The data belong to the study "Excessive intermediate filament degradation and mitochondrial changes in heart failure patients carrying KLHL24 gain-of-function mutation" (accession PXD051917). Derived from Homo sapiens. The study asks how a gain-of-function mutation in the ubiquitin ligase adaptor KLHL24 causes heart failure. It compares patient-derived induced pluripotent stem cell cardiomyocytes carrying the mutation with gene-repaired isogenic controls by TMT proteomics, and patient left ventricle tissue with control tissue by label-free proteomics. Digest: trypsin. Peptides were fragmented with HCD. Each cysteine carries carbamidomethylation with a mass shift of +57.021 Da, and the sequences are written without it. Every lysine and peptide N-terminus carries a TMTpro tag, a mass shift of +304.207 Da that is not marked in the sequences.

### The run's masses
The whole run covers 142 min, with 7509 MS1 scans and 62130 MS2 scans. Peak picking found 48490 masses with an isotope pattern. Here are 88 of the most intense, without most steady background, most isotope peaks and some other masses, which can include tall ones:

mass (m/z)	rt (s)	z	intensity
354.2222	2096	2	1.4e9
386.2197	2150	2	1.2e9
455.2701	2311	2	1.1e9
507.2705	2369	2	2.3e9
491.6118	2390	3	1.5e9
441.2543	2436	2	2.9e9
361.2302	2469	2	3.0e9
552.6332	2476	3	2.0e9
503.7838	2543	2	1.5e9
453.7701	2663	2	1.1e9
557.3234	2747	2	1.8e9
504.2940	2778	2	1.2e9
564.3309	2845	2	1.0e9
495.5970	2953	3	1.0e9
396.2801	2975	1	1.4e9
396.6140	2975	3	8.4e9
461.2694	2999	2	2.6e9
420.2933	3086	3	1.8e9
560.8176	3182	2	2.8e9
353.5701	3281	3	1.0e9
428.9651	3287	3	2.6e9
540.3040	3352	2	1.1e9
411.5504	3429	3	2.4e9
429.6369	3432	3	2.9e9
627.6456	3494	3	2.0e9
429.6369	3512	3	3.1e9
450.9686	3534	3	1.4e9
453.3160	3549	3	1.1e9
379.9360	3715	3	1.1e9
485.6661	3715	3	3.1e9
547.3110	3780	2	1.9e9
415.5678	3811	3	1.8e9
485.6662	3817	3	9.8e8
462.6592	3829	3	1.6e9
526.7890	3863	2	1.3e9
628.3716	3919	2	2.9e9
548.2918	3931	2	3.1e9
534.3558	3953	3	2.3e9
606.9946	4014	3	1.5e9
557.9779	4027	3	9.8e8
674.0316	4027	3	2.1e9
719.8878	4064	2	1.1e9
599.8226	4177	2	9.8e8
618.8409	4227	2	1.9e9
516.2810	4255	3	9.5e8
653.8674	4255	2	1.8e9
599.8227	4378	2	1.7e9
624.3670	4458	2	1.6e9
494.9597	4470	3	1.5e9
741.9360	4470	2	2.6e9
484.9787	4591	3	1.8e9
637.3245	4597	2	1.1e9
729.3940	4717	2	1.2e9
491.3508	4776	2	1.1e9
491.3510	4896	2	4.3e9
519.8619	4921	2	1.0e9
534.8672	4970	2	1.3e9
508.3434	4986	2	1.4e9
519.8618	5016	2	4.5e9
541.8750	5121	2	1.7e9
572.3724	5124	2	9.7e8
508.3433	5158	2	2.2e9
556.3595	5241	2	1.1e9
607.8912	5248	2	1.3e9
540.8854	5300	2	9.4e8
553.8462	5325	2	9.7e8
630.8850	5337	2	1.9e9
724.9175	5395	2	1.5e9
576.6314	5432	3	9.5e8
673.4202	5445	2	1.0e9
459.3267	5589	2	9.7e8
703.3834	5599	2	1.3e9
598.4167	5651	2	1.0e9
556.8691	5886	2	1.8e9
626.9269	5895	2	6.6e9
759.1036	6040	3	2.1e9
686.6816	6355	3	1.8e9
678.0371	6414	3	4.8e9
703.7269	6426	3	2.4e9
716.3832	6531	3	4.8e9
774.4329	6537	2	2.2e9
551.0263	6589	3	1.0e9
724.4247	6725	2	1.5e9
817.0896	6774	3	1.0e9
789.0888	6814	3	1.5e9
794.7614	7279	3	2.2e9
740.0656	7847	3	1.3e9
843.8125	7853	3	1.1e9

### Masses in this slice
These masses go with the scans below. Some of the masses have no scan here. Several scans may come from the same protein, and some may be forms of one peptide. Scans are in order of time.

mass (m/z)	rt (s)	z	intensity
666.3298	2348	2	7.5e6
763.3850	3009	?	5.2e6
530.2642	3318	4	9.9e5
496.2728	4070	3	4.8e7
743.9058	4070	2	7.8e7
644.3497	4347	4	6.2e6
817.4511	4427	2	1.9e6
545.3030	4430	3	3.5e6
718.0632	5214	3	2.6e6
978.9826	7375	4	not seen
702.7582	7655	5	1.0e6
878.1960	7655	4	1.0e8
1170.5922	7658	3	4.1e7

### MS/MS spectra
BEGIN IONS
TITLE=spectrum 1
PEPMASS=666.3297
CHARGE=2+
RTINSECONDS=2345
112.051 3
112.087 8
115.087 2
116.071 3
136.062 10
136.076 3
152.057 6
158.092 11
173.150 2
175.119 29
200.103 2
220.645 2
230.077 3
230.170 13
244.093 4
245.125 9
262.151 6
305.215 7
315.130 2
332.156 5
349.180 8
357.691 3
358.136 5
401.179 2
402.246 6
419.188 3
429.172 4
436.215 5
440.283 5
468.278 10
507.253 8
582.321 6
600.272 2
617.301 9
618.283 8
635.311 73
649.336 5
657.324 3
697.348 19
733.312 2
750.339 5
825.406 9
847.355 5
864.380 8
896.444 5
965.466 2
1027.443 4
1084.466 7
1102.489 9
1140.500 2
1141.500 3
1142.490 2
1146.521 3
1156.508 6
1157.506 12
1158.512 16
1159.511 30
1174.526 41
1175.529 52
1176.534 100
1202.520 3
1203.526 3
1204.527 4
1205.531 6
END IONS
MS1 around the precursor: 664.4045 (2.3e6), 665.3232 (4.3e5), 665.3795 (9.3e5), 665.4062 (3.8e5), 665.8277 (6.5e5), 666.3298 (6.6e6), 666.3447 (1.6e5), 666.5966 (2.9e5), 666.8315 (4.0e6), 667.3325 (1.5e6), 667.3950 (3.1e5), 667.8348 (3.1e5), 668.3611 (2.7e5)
Putative peptide: YNDQASSSR
Match probability: 0.99
Source protein: Serine/threonine-protein phosphatase 2A regulatory subunit B'' subunit alpha (PPP2R3A, Q06190)
Annotation:
635.31  y6+
175.12  y1+
697.35  b3+
158.09  y1-NH3+
468.28  b1+
825.41  b4+
245.13  y2-NH3+
617.30  y6-H2O+
618.28  y6-NH3+
507.25  y5+
349.18  y3+
864.38  y8+
112.09  imm(R-NH3)
305.22  whole tag
262.15  y2+
582.32  b2+
750.34  y7+
896.44  b5+
440.28  a1+
436.22  y4+
358.14  internal-NDQ
847.36  y8-NH3+
332.16  y3-NH3+
429.17  internal-NDQA
136.08  imm(Y)
419.19  y4-NH3+
657.32  p-H2O++
733.31  y7-NH3+
965.47  b6-H2O+
315.13  internal-DQA

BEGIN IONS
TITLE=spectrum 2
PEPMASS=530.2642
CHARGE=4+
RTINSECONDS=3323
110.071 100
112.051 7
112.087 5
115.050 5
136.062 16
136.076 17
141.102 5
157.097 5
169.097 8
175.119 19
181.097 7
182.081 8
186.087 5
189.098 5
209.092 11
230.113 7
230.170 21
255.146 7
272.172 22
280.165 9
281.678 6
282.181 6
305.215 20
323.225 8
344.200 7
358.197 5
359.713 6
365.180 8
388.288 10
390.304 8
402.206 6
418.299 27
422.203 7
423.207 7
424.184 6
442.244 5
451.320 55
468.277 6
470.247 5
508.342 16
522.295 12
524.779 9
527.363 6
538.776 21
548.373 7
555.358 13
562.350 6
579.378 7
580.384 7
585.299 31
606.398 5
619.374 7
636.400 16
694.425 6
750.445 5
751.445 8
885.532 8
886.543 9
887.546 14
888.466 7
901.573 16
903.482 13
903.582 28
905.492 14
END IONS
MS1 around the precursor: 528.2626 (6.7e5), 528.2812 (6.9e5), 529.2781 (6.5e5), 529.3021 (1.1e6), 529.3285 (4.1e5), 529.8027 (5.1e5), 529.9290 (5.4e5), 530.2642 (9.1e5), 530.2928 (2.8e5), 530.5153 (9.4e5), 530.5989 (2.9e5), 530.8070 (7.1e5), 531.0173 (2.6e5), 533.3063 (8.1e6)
Putative peptide: LHCPAAPEHTDPSEPR
Match probability: 0.90
Source protein: PAS domain-containing serine/threonine-protein kinase (PASK, Q96RG2)
Annotation:
110.07  imm(H)
585.30  y5+
418.30  b1+
272.17  y2+
305.22  whole tag
175.12  y1+
555.36  b2+
390.30  a1+
255.15  y2-NH3+
527.36  a2+
112.09  imm(R-NH3)
358.20  b3++
442.24  b5++

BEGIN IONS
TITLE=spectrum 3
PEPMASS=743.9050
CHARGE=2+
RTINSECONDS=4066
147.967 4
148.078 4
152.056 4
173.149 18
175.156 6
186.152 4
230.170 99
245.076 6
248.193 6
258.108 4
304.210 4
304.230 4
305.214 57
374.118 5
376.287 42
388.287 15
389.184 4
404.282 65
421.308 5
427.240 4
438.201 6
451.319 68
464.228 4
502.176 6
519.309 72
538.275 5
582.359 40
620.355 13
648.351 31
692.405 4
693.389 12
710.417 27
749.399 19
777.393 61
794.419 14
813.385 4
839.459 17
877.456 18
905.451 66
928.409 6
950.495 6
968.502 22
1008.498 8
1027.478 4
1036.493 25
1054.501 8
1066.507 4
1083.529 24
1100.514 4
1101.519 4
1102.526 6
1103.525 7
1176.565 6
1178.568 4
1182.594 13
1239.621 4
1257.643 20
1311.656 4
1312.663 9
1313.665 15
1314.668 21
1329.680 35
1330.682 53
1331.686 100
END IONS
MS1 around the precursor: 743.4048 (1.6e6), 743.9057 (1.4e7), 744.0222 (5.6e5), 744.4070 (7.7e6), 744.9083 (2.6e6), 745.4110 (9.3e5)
Putative peptide: VDEEQMK
Match probability: 0.99
Source protein: X-ray repair cross-complementing protein 5 (XRCC5, P13010)
Annotation:
519.31  b2+
451.32  y1+
905.45  b5+
404.28  b1+
777.39  b4+
305.21  whole tag
376.29  a1+
582.36  y2+
648.35  b3+
710.42  y3+
1036.49  b6+
1083.53  y6+
968.50  y5+
749.40  a4+
877.46  a5+
839.46  y4+
620.36  a3+
693.39  y3-NH3+
1008.50  a6+
502.18  internal-DEEQ
950.50  y5-H2O+
245.08  internal-DE
374.12  internal-DEE
1066.51  y6-NH3+
692.41  y3-H2O+
258.11  internal-EQ

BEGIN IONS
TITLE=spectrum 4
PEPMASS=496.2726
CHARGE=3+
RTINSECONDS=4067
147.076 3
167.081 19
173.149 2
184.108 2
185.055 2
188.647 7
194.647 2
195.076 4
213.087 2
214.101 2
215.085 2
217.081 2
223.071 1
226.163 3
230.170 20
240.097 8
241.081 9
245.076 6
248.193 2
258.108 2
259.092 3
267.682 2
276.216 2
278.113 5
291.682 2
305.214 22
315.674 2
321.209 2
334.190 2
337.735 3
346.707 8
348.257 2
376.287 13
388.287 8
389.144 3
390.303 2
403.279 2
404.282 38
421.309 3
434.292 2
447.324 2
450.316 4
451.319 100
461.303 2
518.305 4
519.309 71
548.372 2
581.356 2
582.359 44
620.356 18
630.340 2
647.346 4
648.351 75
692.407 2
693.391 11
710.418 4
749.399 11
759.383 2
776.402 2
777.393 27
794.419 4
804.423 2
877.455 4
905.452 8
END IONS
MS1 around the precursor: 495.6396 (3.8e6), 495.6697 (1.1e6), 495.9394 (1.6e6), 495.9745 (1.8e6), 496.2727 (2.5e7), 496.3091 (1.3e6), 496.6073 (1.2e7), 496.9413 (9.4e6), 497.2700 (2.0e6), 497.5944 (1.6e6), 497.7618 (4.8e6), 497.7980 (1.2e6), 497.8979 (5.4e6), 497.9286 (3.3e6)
Same neutral mass as scan 3, in a different charge state and at about the same time. The peaks in common include scan 3's b1+, b2+, b3+, b4+, b5+, y1+, y2+ and y3+.
Putative peptide: VDEEQMK
Match probability: 0.99
Source protein: X-ray repair cross-complementing protein 5 (XRCC5, P13010)
Annotation:
451.32  y1+
648.35  b3+
519.31  b2+
582.36  y2+
404.28  b1+
777.39  b4+
305.21  whole tag
620.36  a3+
376.29  a1+
749.40  a4+
693.39  y3-NH3+
241.08  internal-EE-H2O
240.10  internal-EQ-H2O
905.45  b5+
245.08  internal-DE
877.46  a5+
710.42  y3+
259.09  internal-EE
226.16  y1++
217.08  internal-DE-CO
630.34  b3-H2O+
258.11  internal-EQ
291.68  y2++
759.38  b4-H2O+
692.41  y3-H2O+
434.29  y1-NH3+

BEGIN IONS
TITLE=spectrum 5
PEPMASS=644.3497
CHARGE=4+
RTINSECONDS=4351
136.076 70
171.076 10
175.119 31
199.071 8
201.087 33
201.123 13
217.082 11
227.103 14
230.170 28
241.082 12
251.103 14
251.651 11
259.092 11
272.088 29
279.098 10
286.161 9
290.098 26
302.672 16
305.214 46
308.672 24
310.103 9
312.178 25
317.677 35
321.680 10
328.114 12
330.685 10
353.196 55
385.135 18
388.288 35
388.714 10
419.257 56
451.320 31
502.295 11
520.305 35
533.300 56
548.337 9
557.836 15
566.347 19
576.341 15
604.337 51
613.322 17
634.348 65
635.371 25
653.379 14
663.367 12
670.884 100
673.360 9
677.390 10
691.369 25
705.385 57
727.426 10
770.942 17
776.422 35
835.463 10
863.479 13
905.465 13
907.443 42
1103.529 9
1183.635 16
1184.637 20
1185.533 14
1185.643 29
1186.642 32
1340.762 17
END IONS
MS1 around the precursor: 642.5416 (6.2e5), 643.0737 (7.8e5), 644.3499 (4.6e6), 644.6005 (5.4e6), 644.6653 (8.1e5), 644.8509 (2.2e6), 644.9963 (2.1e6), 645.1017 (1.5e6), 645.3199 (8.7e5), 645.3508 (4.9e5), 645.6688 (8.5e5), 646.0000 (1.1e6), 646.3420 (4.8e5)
Putative peptide: NTNAAEESLPEIQKEHR
Match probability: 0.99
Source protein: Structural maintenance of chromosomes protein 4 (SMC4, Q9NTJ3)
Annotation:
670.88  y8++
634.35  b3+
705.39  b4+
419.26  b1+
305.21  whole tag
776.42  b5+
520.31  b2+
175.12  y1+
312.18  y2+
1340.76  y8+
770.94  y10++
557.84  y6++
905.47  b6+
502.30  b2-H2O+
835.46  y11++
677.39  a4+
727.43  y9++
1103.53  b8-H2O+

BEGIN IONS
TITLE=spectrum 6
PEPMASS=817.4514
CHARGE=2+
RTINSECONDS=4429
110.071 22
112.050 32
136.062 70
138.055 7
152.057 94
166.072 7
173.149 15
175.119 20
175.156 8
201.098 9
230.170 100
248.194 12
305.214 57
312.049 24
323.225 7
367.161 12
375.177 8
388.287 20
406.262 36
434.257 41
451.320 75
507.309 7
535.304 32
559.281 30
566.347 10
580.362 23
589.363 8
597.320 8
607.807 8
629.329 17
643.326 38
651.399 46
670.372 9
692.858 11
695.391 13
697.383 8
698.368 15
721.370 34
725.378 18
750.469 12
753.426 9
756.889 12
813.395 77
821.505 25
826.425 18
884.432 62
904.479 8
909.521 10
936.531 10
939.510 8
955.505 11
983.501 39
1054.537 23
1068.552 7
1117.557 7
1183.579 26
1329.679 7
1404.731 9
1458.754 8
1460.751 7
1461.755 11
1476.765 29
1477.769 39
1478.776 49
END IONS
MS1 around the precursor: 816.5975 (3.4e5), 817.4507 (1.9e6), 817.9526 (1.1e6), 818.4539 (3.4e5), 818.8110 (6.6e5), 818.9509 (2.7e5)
Putative peptide: TEYDAVAEK
Match probability: 0.99
Source protein: Structural maintenance of chromosomes protein 4 (SMC4, Q9NTJ3)
Annotation:
813.40  b4+
451.32  y1+
884.43  b5+
305.21  whole tag
651.40  y3+
983.50  b6+
406.26  b1+
535.30  b2+
1183.58  b8+
821.51  y5+
1054.54  b7+
580.36  y2+
698.37  b3+
750.47  y4+
955.51  a6+
936.53  y6+
670.37  a3+
507.31  a2+

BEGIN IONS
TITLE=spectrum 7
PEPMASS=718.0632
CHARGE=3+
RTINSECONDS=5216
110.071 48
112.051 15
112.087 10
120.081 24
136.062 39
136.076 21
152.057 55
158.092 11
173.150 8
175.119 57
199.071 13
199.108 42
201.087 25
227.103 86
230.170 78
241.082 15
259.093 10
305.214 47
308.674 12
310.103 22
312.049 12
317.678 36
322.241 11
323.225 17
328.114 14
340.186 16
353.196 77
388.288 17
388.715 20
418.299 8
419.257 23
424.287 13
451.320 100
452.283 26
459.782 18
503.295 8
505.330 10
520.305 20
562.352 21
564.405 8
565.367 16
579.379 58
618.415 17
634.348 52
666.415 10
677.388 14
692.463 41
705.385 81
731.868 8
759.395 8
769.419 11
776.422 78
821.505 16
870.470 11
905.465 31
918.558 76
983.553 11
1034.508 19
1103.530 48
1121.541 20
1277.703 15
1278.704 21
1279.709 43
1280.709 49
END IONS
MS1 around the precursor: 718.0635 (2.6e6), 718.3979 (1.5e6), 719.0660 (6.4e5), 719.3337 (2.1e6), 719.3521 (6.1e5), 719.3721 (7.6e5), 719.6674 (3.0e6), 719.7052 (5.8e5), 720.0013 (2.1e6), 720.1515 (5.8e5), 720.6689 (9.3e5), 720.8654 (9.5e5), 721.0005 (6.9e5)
Relative to scan 5, this peptide measures about 422.20 Da lighter. Recurring here: scan 5's b1+, b2+, b3+, b4+, b5+ and b6+. Shifted by that mass, divided by the ion's charge: that scan's y8+ to 918.56 (y5+ here), y8++ to 459.78 (y5++ here).
Putative peptide: NTNAAEESLPEIQK
Match probability: 0.99
Source protein: Structural maintenance of chromosomes protein 4 (SMC4, Q9NTJ3)
Annotation:
451.32  y1+
705.39  b4+
776.42  b5+
918.56  y5+
579.38  y2+
634.35  b3+
1103.53  b8-H2O+
305.21  whole tag
692.46  y3+
905.47  b6+
419.26  b1+
562.35  y2-NH3+
520.31  b2+
1121.54  b8+
1034.51  b7+
459.78  y5++
340.19  internal-LPE
821.51  y4+
677.39  a4+
759.40  b5-NH3+

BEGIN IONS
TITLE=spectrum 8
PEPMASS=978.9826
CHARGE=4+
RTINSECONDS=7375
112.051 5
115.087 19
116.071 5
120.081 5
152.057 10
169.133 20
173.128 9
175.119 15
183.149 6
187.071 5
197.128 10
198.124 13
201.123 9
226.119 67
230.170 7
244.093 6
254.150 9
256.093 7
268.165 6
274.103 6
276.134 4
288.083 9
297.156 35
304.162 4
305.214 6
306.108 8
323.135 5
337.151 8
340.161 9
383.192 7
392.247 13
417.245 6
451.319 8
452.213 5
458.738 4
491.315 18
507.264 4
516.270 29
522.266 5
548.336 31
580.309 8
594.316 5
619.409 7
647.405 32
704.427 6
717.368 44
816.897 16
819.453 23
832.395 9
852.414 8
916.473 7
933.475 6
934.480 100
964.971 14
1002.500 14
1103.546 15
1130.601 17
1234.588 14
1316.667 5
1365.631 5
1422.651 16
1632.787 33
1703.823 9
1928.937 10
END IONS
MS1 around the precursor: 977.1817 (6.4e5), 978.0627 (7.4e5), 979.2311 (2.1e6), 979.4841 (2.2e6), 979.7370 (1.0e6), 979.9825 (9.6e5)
Putative peptide: SVGVGDDPVGESLENPQPQAPLGMMTGLDHYIER
Match probability: 0.99
Source protein: KN motif and ankyrin repeat domain-containing protein 1 (KANK1, Q14678)
Annotation:
934.48  b7+
226.12  internal-PQ
717.37  y5+
297.16  internal-PQA
1632.79  y14+
647.41  b4+
548.34  b3+
819.45  b6+
169.13  internal-PV-CO
491.32  b2+
1130.60  b9+
816.90  y14++
1422.65  y12+
1103.55  y9+
175.12  y1+
964.97  y17++
1234.59  y10+
1002.50  y8+
198.12  internal-PQ-CO
392.25  b1+
1928.94  y17+
197.13  internal-PV
173.13  internal-SL-CO
201.12  internal-SL
832.40  y6+
254.15  internal-PVG
1703.82  y15+
340.16  internal-NPQ
288.08  internal-GDD
852.41  y15++
580.31  y4+
619.41  a4+
256.09  internal-GES-H2O
383.19  internal-PVGE
916.47  b7-H2O+
417.25  y3+
704.43  b5+
274.10  internal-GES
268.17  internal-PLG
305.21  whole tag
244.09  internal-EN
1365.63  y11+
1316.67  b11+
187.07  internal-GE
522.27  internal-PQPQA
304.16  y2+

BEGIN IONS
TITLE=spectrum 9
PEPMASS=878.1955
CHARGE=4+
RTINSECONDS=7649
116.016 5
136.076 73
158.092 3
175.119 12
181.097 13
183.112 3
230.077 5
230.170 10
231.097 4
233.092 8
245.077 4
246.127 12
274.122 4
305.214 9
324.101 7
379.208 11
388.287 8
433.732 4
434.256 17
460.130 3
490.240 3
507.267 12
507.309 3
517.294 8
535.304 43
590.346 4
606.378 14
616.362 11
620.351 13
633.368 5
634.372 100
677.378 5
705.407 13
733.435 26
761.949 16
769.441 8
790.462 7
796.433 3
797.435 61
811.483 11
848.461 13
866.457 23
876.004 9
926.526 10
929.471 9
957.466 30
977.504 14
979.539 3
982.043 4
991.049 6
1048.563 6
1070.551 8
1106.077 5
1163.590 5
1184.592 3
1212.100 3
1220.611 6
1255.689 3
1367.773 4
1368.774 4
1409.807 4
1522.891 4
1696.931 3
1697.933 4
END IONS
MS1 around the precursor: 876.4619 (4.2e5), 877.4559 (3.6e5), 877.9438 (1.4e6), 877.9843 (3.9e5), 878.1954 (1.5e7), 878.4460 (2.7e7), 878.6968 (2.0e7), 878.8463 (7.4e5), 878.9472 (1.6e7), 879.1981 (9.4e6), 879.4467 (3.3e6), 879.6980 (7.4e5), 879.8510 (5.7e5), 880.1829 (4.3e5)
Putative peptide: ETVYCLNDDDETEVLKEDIIQGFR
Match probability: 0.99
Source protein: X-ray repair cross-complementing protein 5 (XRCC5, P13010)
Annotation:
634.37  b3+
136.08  imm(Y)
797.44  b4+
535.30  b2+
957.47  b5+
733.44  y6+
434.26  b1+
761.95  y10++
606.38  a3+
977.50  y8+
705.41  y9++
620.35  y5+
848.46  y7+
246.13  internal-CL-CO
175.12  y1+
507.27  y4+
379.21  y3+
616.36  b3-H2O+
811.48  y11++
926.53  y13++
305.21  whole tag
929.47  a5+
876.00  y12++
769.44  a4+
1070.55  b6+
517.29  b2-H2O+
790.46  internal-LKED
324.10  internal-YC
1220.61  y18++
991.05  y14++
1048.56  y15++
1106.08  y16++
677.38  internal-KED
1163.59  y17++
230.08  internal-ND
231.10  internal-ET
274.12  internal-CL
245.08  internal-DE
1409.81  y9+
1522.89  y10+
982.04  y14-H2O++
490.24  y4-NH3+
460.13  internal-NDDD
1212.10  y18-NH3++
158.09  y1-NH3+
507.31  a2+
1184.59  b7+

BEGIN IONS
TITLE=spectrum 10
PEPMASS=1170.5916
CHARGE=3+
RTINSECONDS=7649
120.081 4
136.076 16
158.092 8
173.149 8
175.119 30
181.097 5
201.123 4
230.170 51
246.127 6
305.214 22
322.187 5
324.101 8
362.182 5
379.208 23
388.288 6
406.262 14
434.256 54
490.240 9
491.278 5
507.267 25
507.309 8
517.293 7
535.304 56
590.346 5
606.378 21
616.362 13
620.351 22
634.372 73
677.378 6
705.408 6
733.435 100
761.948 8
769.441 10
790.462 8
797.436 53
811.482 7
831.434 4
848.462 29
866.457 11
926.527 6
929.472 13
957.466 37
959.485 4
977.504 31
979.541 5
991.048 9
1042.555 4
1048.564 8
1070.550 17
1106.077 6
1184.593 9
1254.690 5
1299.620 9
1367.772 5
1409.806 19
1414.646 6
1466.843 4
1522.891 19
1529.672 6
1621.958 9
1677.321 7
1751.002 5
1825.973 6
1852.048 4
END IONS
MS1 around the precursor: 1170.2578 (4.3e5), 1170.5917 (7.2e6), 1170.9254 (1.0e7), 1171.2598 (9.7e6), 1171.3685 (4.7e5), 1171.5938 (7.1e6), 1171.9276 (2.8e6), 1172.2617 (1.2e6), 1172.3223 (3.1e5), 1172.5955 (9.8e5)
Same neutral mass as scan 9, at another charge and at about the same time. Recurring here: scan 9's y9++, y10+, y10++, y11++, y13++, y14++, y15++ and y16++.
Putative peptide: ETVYCLNDDDETEVLKEDIIQGFR
Match probability: 0.99
Source protein: X-ray repair cross-complementing protein 5 (XRCC5, P13010)
Annotation:
733.44  y6+
634.37  b3+
535.30  b2+
434.26  b1+
797.44  b4+
957.47  b5+
977.50  y8+
175.12  y1+
848.46  y7+
507.27  y4+
379.21  y3+
620.35  y5+
305.21  whole tag
606.38  a3+
1409.81  y9+
1522.89  y10+
1070.55  b6+
136.08  imm(Y)
406.26  a1+
929.47  a5+
616.36  b3-H2O+
769.44  a4+
1299.62  b8+
1184.59  b7+
991.05  y14++
1621.96  y11+
490.24  y4-NH3+
507.31  a2+
1048.56  y15++
761.95  y10++
324.10  internal-YC
158.09  y1-NH3+
790.46  internal-LKED
811.48  y11++
517.29  b2-H2O+
926.53  y13++
1414.65  b9+
705.41  y9++
677.38  internal-KED
1529.67  b10+
1106.08  y16++
322.19  y2+
1751.00  y12+
362.18  y3-NH3+
1042.56  a6+
201.12  internal-TV
959.49  y8-H2O+
831.43  y7-NH3+
120.08  imm(F)
1852.05  y13+

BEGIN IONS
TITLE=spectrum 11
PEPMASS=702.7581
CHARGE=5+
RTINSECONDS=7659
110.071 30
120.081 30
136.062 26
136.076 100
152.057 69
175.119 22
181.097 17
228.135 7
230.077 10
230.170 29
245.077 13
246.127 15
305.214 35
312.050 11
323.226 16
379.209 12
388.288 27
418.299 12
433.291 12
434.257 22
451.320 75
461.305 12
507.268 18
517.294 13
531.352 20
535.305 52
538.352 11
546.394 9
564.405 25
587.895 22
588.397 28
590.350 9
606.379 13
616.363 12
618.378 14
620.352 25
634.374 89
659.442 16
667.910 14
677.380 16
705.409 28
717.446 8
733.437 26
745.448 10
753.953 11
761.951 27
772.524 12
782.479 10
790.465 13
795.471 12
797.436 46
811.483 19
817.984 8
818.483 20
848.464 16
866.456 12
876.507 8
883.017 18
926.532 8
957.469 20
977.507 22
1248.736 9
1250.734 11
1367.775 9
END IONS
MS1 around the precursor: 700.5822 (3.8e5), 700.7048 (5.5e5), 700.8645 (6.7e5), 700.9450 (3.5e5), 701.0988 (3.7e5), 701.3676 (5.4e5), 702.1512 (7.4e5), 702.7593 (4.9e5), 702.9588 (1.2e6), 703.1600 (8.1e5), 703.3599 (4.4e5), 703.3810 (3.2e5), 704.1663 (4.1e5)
The same neutral mass as scan 10, in a different charge state and at about the same time. Recurring here: scan 10's y5+, y6+, y7+, y8+, y9++, y10++, y11++ and y13++.
Putative peptide: ETVYCLNDDDETEVLKEDIIQGFR
Match probability: 0.99
Source protein: X-ray repair cross-complementing protein 5 (XRCC5, P13010)
Annotation:
136.08  imm(Y)
634.37  b3+
535.31  b2+
797.44  b4+
305.21  whole tag
120.08  imm(F)
705.41  y9++
761.95  y10++
733.44  y6+
620.35  y5+
175.12  y1+
977.51  y8+
434.26  b1+
957.47  b5+
811.48  y11++
507.27  y4+
677.38  internal-KED
848.46  y7+
790.47  internal-LKED
245.08  internal-DE
517.29  b2-H2O+
606.38  a3+
616.36  b3-H2O+
379.21  y3+
230.08  internal-ND
546.39  internal-LK
926.53  y13++
228.14  internal-LN

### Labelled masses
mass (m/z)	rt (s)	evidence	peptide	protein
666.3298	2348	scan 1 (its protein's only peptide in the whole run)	YNDQASSSR	PPP2R3A (rests on one peptide)
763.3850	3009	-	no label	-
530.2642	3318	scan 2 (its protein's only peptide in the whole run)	LHCPAAPEHTDPSEPR	PASK (rests on one peptide)
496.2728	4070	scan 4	VDEEQMK	XRCC5
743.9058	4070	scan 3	VDEEQMK	XRCC5
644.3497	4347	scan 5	NTNAAEESLPEIQKEHR	SMC4
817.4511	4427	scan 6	TEYDAVAEK	SMC4
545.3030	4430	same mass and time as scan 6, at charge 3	TEYDAVAEK	SMC4
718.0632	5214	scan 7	NTNAAEESLPEIQK	SMC4
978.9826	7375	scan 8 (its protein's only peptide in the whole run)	SVGVGDDPVGESLENPQPQAPLGMMTGLDHYIER	KANK1 (rests on one peptide)
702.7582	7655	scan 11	ETVYCLNDDDETEVLKEDIIQGFR	XRCC5
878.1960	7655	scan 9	ETVYCLNDDDETEVLKEDIIQGFR	XRCC5
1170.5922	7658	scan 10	ETVYCLNDDDETEVLKEDIIQGFR	XRCC5

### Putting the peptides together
- Scans 3, 4, 9, 10 and 11: 2 peptides of X-ray repair cross-complementing protein 5 (XRCC5, P13010). These scans cover residues 292-315 and 326-332 of its 732 residues.
- Scans 5, 6 and 7: 3 peptides of Structural maintenance of chromosomes protein 4 (SMC4, Q9NTJ3). These scans cover residues 868-876 and 975-991 of its 1288 residues.